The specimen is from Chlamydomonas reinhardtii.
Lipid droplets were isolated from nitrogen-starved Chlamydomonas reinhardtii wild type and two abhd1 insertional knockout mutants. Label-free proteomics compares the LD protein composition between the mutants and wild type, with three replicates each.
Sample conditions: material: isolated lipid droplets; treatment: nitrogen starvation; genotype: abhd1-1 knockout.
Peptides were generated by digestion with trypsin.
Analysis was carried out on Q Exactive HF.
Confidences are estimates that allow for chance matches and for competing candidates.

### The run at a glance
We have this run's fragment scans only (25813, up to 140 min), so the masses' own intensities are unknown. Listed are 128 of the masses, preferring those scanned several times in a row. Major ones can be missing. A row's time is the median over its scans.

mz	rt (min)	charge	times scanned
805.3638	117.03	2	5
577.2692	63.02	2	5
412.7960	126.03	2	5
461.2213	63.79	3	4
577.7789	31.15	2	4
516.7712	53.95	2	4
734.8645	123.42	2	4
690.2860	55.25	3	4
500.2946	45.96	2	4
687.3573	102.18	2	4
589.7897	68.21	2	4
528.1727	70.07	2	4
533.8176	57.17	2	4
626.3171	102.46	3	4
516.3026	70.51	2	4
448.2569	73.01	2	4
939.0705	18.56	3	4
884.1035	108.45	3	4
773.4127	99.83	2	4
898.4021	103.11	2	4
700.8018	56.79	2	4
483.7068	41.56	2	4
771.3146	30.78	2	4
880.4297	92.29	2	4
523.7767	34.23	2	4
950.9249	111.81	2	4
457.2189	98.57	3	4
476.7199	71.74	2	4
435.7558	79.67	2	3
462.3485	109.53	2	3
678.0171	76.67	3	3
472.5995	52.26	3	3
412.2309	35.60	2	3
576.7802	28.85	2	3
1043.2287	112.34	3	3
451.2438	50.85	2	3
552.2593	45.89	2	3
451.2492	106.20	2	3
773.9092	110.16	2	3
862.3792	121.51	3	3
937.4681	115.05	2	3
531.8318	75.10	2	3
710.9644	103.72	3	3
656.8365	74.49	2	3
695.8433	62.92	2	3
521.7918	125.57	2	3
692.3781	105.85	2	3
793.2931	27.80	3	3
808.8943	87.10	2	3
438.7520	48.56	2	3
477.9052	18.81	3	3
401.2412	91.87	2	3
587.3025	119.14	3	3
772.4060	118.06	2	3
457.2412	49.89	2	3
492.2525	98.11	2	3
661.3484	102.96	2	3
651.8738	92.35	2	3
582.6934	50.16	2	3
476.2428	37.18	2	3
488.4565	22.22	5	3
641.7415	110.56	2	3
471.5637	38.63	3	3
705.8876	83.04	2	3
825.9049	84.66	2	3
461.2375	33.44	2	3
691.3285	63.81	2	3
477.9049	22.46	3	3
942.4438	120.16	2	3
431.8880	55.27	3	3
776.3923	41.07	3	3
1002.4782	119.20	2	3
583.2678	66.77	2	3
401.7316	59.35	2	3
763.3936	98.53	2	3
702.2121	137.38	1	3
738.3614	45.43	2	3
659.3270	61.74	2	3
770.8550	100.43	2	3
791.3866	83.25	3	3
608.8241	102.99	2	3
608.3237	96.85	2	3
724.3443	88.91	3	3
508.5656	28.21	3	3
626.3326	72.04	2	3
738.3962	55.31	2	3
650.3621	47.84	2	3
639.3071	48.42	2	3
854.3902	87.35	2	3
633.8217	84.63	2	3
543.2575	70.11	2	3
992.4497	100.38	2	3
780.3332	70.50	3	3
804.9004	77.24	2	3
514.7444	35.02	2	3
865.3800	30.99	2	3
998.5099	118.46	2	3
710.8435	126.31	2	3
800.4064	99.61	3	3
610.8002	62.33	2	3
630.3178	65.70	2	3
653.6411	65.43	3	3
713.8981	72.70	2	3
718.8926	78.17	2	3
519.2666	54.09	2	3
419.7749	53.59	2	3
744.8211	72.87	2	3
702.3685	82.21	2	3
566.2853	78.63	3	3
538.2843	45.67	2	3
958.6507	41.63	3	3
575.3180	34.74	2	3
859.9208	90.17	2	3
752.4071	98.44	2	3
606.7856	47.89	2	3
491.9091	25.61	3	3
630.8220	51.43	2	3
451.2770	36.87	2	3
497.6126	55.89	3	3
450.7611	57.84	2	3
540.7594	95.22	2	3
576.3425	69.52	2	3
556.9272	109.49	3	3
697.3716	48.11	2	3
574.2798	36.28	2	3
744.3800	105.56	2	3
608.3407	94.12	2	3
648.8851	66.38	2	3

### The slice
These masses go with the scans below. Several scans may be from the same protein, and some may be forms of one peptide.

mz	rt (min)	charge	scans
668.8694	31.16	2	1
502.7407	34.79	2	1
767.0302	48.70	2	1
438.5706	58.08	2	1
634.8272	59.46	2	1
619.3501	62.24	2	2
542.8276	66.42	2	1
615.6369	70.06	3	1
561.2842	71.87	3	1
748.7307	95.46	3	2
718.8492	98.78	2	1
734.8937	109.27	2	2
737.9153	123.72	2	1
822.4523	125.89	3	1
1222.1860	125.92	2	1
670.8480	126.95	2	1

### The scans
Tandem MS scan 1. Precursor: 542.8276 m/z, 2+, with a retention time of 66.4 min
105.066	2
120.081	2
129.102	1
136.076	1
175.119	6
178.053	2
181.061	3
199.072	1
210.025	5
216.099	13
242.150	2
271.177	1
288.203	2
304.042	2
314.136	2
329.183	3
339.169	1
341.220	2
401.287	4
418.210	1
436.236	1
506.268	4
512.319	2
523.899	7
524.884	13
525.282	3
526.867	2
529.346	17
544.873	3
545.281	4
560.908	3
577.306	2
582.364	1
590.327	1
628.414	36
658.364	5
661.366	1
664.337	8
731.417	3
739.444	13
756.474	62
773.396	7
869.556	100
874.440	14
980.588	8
Annotated peaks: {"175.12": "y1 +R", "288.20": "y2 +I", "401.29": "y3 +I", "529.35": "y4 +Q", "628.41": "y5 +V", "756.47": "y6 +Q", "869.56": "y7 +L", "216.10": "b2 +SQ", "329.18": "b3 +L", "271.18": "y2-NH3", "512.32": "y4-NH3", "739.44": "y6-NH3", "980.59": "y8-NH3", "199.07": "b2-NH3", "242.15": "int(QL)", "341.22": "int(LQV)"}
Proposed sequence: SQLQVQIIR
Match probability: 99%
Other possibilities: none close

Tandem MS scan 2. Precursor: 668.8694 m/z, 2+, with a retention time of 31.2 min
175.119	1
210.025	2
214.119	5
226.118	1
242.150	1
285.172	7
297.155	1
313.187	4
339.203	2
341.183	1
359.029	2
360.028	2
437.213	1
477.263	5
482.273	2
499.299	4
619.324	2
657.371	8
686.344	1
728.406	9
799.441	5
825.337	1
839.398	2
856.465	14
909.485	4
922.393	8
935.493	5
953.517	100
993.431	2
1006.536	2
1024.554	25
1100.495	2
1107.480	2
Annotated peaks: {"175.12": "y1 +R", "499.30": "y4 +PVQ", "657.37": "y6 +GT", "728.41": "y7 +A", "799.44": "y8 +A", "856.47": "y9 +G", "953.52": "y10 +P", "477.26": "y10++", "1024.55": "y11 +A", "214.12": "b3 +AAA", "313.19": "b4 +V", "935.49": "b12", "482.27": "y4-NH3", "1006.54": "y11-H2O", "226.12": "int(APG)", "242.15": "int(AAV)", "297.16": "int(APGA)", "339.20": "int(AVAP)"}
Proposed sequence: AAAVAPGAAGTPVQR
Match probability: 99%
Other possibilities: none close

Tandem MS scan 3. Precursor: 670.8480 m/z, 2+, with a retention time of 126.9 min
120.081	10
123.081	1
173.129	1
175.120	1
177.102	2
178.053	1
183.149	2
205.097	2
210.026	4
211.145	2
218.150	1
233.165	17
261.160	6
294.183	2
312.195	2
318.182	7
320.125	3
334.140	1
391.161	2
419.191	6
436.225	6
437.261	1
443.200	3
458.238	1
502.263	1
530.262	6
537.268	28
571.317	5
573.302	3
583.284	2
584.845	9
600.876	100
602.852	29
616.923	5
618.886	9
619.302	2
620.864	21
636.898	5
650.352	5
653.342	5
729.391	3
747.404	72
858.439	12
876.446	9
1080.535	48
Annotated peaks: {"218.15": "y2 +AK", "537.27": "y4 +TW[+31.9898]", "650.35": "y5 +I", "747.40": "y6 +P", "876.45": "y7 +E", "1080.54": "y9 +GF", "261.16": "b2 +FL", "318.18": "b3 +G", "419.19": "y3-NH3", "729.39": "y6-H2O", "858.44": "y7-H2O", "233.17": "a2", "177.10": "int(GF-CO)", "183.15": "int(PI-CO)", "205.10": "int(GF)", "211.15": "int(PI)", "294.18": "int(PIT-H2O)", "312.20": "int(PIT)", "320.13": "int(TW[+31.9898])", "334.14": "int(GFE)", "391.16": "int(TW[+31.9898]A)", "530.26": "int(PITW[+31.9898])", "120.08": "F immonium"}
Proposed sequence: FLGFEPITW[+31.9898]AK
Match probability: 90%
Other possibilities: none close

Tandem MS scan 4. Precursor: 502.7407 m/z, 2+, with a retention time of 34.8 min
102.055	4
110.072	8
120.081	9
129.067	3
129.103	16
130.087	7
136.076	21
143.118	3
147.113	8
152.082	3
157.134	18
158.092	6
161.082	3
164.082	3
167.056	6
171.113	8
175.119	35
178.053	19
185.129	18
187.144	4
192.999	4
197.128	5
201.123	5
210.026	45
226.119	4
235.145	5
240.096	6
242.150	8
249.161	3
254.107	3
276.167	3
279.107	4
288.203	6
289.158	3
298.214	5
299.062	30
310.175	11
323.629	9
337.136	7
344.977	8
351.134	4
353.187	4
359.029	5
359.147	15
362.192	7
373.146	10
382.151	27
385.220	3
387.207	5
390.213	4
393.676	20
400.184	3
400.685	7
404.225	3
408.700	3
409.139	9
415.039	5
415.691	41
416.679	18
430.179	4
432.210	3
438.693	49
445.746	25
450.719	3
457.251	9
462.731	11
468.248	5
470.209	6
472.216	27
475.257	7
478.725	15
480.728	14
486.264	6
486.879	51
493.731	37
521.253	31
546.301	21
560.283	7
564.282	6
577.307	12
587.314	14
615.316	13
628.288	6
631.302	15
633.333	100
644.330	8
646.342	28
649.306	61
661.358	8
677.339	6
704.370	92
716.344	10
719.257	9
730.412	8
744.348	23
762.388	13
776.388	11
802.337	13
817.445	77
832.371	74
Annotated peaks: -
Proposed sequence: not identified

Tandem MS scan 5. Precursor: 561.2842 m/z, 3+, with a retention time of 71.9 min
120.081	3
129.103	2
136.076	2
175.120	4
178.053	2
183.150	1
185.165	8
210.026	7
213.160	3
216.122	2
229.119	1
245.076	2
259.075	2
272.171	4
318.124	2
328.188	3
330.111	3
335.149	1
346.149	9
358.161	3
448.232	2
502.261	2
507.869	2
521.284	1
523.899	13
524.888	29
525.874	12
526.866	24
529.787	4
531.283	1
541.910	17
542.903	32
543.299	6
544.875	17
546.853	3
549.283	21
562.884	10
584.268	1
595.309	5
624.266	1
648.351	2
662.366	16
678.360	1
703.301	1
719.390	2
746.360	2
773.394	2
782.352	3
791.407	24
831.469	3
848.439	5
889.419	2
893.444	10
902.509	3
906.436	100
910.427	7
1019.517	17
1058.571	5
Annotated peaks: {"719.39": "y6", "848.44": "y7 +E", "1058.57": "y9 +PL", "529.79": "y9++", "624.27": "b5", "129.10": "y1-H2O", "259.08": "b2-H2O", "330.11": "b3-H2O", "703.30": "b6-H2O", "136.08": "Y immonium"}
Proposed sequence: EM[+15.9949]AYIPLEDEVKTK
Match probability: 60%
Other possibilities: none close
Probably co-isolated: VLDEITLC[+57.0215]R/2 at m/z 559.80, with y1 175.12, b2 213.16, b3 328.19, y2 335.15, y3 448.23, y4 549.28, y5 662.37, y6 791.41, y7 906.44, y8 1019.52

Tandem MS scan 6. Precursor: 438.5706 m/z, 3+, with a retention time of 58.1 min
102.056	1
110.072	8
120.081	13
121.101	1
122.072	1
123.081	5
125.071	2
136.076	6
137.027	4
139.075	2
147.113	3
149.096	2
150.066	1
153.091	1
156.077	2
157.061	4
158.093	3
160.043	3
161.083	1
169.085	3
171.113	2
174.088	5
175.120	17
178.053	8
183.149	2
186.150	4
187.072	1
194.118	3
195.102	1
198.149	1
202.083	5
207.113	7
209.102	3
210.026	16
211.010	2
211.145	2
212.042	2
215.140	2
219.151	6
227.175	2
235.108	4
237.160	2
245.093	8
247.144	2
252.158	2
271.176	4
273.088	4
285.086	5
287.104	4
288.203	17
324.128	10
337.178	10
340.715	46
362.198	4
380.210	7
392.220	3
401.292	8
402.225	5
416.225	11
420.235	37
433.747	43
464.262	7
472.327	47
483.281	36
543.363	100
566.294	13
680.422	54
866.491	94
Annotated peaks: {"175.12": "y1 +R", "288.20": "y2 +L", "401.29": "y3 +I", "472.33": "y4 +A", "543.36": "y5 +A", "680.42": "y6 +H", "340.72": "y6++", "866.49": "y8 +GE", "433.75": "y8++", "483.28": "y9++ +V", "202.08": "b2 +NS", "158.09": "y1-NH3", "271.18": "y2-NH3", "174.09": "a2", "187.07": "int(GE)", "207.11": "int(SF-CO)", "209.10": "int(HA)", "219.15": "int(FV-CO)", "227.18": "int(IL)", "235.11": "int(SF)", "247.14": "int(FV)", "102.06": "E immonium", "110.07": "H immonium", "120.08": "F immonium"}
Proposed sequence: NSFVGEHAAILR
Match probability: 99%
Other possibilities: none close

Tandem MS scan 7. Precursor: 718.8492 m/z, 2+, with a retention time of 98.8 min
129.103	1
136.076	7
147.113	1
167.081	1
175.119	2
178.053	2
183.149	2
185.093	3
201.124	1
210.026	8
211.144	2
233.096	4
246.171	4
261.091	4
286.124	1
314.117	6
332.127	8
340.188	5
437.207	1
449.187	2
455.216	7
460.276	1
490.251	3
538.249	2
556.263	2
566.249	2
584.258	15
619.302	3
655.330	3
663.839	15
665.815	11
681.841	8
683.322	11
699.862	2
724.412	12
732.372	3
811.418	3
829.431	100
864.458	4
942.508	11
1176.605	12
Annotated peaks: {"147.11": "y1 +K", "490.25": "y4 +DEV", "732.37": "y6 +LE", "829.43": "y7 +P", "942.51": "y8 +I", "1176.61": "y10 +AY", "261.09": "b2 +EM", "332.13": "b3 +A", "129.10": "y1-H2O", "811.42": "y7-H2O", "314.12": "b3-H2O", "233.10": "a2", "183.15": "int(IP-CO)", "211.14": "int(IP)", "340.19": "int(PLE)", "455.22": "int(PLED)", "584.26": "int(PLEDE)", "683.32": "int(PLEDEV)", "136.08": "Y immonium"}
Proposed sequence: EMAYIPLEDEVK
Match probability: 98%
Other possibilities: none close

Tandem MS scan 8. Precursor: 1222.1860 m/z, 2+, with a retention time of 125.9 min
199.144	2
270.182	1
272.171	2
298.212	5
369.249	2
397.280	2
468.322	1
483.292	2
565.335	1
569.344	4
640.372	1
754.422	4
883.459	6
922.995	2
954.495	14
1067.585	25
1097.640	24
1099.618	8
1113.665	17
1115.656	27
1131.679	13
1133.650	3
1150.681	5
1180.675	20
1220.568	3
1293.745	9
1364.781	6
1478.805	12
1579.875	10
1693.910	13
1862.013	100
Annotated peaks: {"272.17": "y2 +PR", "569.34": "y5 +PSI", "640.37": "y6 +A", "754.42": "y7 +N", "883.46": "y8 +E", "954.50": "y9 +A", "1067.59": "y10 +L", "1180.68": "y11 +I", "1293.75": "y12 +L", "1364.78": "y13 +A", "1478.81": "y14 +N", "1579.88": "y15 +T", "1693.91": "y16 +N", "1862.01": "y18 +PA", "199.14": "b2 +VV", "298.21": "b3 +V", "397.28": "b4 +V", "468.32": "b5 +A", "923.00": "y18-NH3++", "565.34": "b6-NH3", "270.18": "int(VVA)", "369.25": "int(VVVA)"}
Proposed sequence: VVVVANPANTNALILAENAPSIPR
Match probability: 99%
Other possibilities: none close

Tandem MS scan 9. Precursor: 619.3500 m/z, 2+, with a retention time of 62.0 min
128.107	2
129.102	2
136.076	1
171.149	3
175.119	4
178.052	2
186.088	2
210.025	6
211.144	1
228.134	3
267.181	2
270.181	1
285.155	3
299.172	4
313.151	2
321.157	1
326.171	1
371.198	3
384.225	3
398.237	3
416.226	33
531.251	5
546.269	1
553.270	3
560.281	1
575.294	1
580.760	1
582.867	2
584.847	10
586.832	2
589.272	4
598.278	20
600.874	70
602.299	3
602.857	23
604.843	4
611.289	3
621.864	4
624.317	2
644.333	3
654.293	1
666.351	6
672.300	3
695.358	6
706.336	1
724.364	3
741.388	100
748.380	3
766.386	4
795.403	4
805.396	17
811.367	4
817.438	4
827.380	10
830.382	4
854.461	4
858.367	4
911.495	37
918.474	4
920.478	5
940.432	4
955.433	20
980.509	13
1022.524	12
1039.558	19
Annotated peaks: {"175.12": "y1 +R", "416.23": "y4 +GPS", "531.25": "y5 +D", "644.33": "y6 +I", "741.39": "y7 +P", "371.20": "y7++", "911.50": "y9 +GL", "1039.56": "y10 +Q", "384.23": "b4", "724.36": "y7-NH3", "1022.52": "y10-NH3", "171.15": "a2", "186.09": "int(QG)", "211.14": "int(LP)", "228.13": "int(VQ)", "285.16": "int(VQG)", "299.17": "int(QGL)", "326.17": "int(PID)", "398.24": "int(VQGL)"}
Proposed sequence: VVQGLPIDGPSR
Match probability: 99%
Other possibilities: none close

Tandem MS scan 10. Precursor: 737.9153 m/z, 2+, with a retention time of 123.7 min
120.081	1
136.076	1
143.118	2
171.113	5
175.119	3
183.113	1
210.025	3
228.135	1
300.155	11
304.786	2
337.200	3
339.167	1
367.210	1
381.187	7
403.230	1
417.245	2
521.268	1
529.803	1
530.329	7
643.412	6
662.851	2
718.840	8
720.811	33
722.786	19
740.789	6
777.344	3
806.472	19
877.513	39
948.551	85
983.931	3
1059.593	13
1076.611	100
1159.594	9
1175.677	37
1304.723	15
Annotated peaks: {"175.12": "y1 +R", "417.25": "y3 +LE", "530.33": "y4 +L", "643.41": "y5 +L", "806.47": "y6 +Y", "877.51": "y7 +A", "948.55": "y8 +A", "1076.61": "y9 +Q", "1175.68": "y10 +V", "1304.72": "y11 +E", "171.11": "b2 +VA", "300.16": "b3 +E", "1059.59": "y9-NH3", "529.80": "y9-H2O++", "143.12": "a2", "228.14": "int(VQ)", "136.08": "Y immonium"}
Proposed sequence: VAEVQAAYLLLER
Match probability: 99%
Other possibilities: none close

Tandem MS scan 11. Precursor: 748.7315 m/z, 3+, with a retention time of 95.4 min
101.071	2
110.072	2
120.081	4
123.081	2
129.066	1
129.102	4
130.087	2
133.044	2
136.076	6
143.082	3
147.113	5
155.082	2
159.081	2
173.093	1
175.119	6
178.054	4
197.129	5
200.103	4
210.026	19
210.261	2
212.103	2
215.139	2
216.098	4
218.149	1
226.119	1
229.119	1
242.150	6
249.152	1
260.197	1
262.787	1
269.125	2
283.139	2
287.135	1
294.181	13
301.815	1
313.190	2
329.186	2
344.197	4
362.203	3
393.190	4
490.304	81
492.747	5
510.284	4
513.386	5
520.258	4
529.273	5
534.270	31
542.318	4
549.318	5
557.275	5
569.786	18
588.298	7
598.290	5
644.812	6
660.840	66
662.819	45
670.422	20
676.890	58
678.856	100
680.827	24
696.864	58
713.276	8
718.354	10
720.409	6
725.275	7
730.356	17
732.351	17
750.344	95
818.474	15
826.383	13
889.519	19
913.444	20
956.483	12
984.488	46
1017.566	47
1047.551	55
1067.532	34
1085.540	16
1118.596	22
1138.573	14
Annotated peaks: {"147.11": "y1 +K", "294.18": "y2 +F", "197.13": "y3++ +V", "490.30": "y4 +P", "818.47": "y7 +SQL", "889.52": "y8 +A", "1017.57": "y10 +GA", "143.08": "b2 +AA", "242.15": "b3 +V", "549.32": "b6 +IGH", "913.44": "b10", "984.49": "b11 +A", "492.75": "b11++", "1085.54": "b12 +T", "129.10": "y1-H2O", "130.09": "y1-NH3", "1067.53": "b12-H2O", "534.27": "b12-H2O++", "1138.57": "b13-H2O", "569.79": "b13-H2O++", "200.10": "int(AAG)", "269.13": "int(ASQ-H2O)", "287.14": "int(ASQ)", "344.20": "int(PVF)", "101.07": "Q immonium", "110.07": "H immonium", "120.08": "F immonium", "136.08": "Y immonium"}
Proposed sequence: AAVIGHSYGGATAAGAASQLPVFK
Match probability: 99%
Other possibilities: none close

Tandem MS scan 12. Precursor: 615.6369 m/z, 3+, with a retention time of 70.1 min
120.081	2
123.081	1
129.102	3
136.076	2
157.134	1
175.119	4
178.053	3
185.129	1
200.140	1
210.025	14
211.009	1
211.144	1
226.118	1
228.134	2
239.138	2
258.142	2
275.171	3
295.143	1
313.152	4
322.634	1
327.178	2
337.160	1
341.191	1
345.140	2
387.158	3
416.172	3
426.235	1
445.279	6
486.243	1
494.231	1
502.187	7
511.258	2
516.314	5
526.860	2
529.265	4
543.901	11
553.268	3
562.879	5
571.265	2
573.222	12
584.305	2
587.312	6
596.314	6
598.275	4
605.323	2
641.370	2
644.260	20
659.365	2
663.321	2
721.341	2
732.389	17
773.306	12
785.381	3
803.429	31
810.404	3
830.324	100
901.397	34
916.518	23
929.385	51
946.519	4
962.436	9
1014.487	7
Annotated peaks: {"275.17": "y2 +QK", "445.28": "y4 +GI", "516.31": "y5 +A", "732.39": "y7 +DT", "803.43": "y8 +A", "916.52": "y9 +L", "387.16": "b3 +RDD", "502.19": "b4 +D", "573.22": "b5 +A", "644.26": "b6 +A", "322.63": "b6++", "773.31": "b7 +E", "830.32": "b8 +G", "929.39": "b9 +V", "129.10": "y1-H2O", "258.14": "y2-NH3", "901.40": "a9", "157.13": "int(LA-CO)", "185.13": "int(LA)", "345.14": "int(DTAG)"}
Proposed sequence: RDDDAAEGVLADTAGIQK
Match probability: 99%
Other possibilities: none close

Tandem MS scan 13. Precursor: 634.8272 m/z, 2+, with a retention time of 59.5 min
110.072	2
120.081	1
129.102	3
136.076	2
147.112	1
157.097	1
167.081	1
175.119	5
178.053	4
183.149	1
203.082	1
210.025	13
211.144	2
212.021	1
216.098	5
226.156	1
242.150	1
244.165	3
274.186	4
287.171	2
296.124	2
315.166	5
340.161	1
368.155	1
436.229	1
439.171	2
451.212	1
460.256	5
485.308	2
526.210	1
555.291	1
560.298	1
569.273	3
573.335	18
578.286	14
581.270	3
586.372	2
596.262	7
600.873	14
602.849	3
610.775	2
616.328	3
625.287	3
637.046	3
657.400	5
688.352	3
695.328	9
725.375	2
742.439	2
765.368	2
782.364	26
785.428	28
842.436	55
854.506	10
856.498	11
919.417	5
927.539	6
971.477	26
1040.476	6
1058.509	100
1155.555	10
Annotated peaks: {"175.12": "y1 +R", "274.19": "y2 +V", "460.26": "y4 +GE", "573.34": "y5 +L", "842.44": "y8 +GPD", "971.48": "y9 +E", "1058.51": "y10 +S", "1155.56": "y11 +P", "578.29": "y11++", "211.14": "b2 +LP", "569.27": "y11-H2O++", "183.15": "a2"}
Proposed sequence: LPSEGPDLGEVR
Match probability: 99%
Other possibilities: none close
Probably co-isolated: SGAVVLQQGALPK/2 at m/z 634.37, with y1 147.11, b3 216.10, y2 244.17, b4 315.17, y5 485.31, y8 854.51

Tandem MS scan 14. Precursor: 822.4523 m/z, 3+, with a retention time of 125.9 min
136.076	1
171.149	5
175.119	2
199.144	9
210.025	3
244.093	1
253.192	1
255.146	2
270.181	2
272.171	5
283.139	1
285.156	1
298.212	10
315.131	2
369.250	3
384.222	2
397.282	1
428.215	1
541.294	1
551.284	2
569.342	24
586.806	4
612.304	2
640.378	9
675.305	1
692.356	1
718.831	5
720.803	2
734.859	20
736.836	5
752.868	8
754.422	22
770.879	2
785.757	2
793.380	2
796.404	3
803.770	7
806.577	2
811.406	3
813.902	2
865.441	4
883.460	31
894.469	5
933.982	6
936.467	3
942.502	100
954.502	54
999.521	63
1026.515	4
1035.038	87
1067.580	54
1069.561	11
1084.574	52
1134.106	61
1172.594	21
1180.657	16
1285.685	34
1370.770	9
Annotated peaks: -
Proposed sequence: none found

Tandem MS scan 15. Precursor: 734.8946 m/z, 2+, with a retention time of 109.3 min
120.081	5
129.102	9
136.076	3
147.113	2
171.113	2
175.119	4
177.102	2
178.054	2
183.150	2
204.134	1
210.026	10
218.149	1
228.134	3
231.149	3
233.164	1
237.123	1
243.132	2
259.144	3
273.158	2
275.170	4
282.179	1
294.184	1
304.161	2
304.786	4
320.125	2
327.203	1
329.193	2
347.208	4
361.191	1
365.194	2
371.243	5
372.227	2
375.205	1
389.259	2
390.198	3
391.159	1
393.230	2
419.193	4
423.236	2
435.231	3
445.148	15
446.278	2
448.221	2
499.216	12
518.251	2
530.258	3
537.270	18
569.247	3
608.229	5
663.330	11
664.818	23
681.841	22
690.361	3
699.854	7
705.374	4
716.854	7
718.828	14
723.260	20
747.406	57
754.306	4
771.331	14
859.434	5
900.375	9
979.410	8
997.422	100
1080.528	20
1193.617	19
Compared with scan 3, this peptide measures about 128.09 Da heavier. Shared peaks include scan 3's y2, y4, y6 and y9. Shifted by that mass: that scan's b2 to 389.26 (b3 here), b3 to 446.28 (b4 here).
Annotated peaks: {"147.11": "y1 +K", "218.15": "y2 +A", "537.27": "y4 +TW[+31.9898]", "747.41": "y6 +PI", "1080.53": "y9 +GFE", "1193.62": "y10 +L", "389.26": "b3 +KFL", "446.28": "b4 +G", "129.10": "y1-H2O", "419.19": "y3-NH3", "365.19": "y6-H2O++", "859.43": "y7-NH3", "259.14": "b2-NH3", "371.24": "b3-H2O", "372.23": "b3-NH3", "705.37": "b6-NH3", "391.16": "int(TW[+31.9898]A)", "530.26": "int(PITW[+31.9898])", "120.08": "F immonium"}
Proposed sequence: KFLGFEPITW[+31.9898]AK
Match probability: 90%
Other possibilities: none close

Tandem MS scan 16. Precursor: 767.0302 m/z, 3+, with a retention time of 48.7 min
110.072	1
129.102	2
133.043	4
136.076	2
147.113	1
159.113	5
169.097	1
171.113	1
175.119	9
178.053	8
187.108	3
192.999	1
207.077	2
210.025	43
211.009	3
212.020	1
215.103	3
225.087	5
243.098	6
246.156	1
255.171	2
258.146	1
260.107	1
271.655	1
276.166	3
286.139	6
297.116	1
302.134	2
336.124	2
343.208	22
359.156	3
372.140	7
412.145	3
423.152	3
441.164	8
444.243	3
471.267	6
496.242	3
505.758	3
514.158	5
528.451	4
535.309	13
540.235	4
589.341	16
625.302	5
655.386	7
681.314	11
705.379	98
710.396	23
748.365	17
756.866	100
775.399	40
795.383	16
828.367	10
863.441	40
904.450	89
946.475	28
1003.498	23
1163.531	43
Annotated peaks: {"175.12": "y1 +R", "246.16": "y2 +A", "343.21": "y3 +P", "471.27": "y4 +Q", "705.38": "y6 +PH", "863.44": "y8 +SA", "187.11": "b2 +SV", "302.13": "b3 +D", "359.16": "b4 +G", "169.10": "b2-H2O", "159.11": "a2", "286.14": "int(DGL)", "110.07": "H immonium"}
Proposed sequence: SVDGLAGGASSSGELM[+15.9949]SAPHQPAR with an M+1 precursor
Match probability: 90%
Other possibilities: none close

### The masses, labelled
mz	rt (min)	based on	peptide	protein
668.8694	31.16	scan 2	AAAVAPGAAGTPVQR	Uncharacterized protein (A0A2K3CWA7)
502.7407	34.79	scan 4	unlabelled	-
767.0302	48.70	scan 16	SVDGLAGGASSSGELM[+15.9949]SAPHQPAR with an M+1 precursor	Uncharacterized protein (A0A2K3CWA7)
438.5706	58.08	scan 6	NSFVGEHAAILR	1-alkyl-2-acetylglycerophosphocholine esterase (A0A2K3D2Z9)
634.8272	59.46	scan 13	LPSEGPDLGEVR	Uncharacterized protein (A0A2K3CWA7)
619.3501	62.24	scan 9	VVQGLPIDGPSR	Malate dehydrogenase (A0A2K3E3Q0)
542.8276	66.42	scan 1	SQLQVQIIR	Mitochondrial carrier protein (A0A2K3DQJ3)
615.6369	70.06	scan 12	RDDDAAEGVLADTAGIQK	Uncharacterized protein (A0A2K3CWA7)
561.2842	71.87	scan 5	EM[+15.9949]AYIPLEDEVKTK (uncertain)	ADP,ATP carrier protein (A8JID6), if the peptide is right
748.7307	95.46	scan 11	AAVIGHSYGGATAAGAASQLPVFK	1-alkyl-2-acetylglycerophosphocholine esterase (A0A2K3D2Z9)
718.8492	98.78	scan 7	EMAYIPLEDEVK	ADP,ATP carrier protein (A8JID6)
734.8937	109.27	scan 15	KFLGFEPITW[+31.9898]AK	ADP,ATP carrier protein (A8JID6)
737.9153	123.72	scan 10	VAEVQAAYLLLER	1-alkyl-2-acetylglycerophosphocholine esterase (A0A2K3D2Z9)
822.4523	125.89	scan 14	unlabelled	-
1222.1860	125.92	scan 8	VVVVANPANTNALILAENAPSIPR	Malate dehydrogenase (A0A2K3E3Q0)
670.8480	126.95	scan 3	FLGFEPITW[+31.9898]AK	ADP,ATP carrier protein (A8JID6)

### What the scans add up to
- Scans 2, 12, 13 and 16: 4 peptides of Uncharacterized protein (CHLRE_16g691327v5, A0A2K3CWA7). These scans cover residues 61-78, 315-350 and 458-472 of its 645 residues.
- Scans 3, 7 and 15: 3 peptides of ADP,ATP carrier protein (CHLRE_08g358526v5, A8JID6). These scans cover residues 79-90 and 480-491 of its 577 residues. Scan 5 may belong here too.
- Scans 6, 10 and 11: 3 peptides of 1-alkyl-2-acetylglycerophosphocholine esterase (CHLRE_12g505400v5, A0A2K3D2Z9). These scans cover residues 223-235, 264-287 and 451-462 of its 495 residues.
- Scans 8 and 9: 2 peptides of Malate dehydrogenase (CHLRE_02g145800v5, A0A2K3E3Q0). These scans cover residues 156-179 and 324-335 of its 360 residues.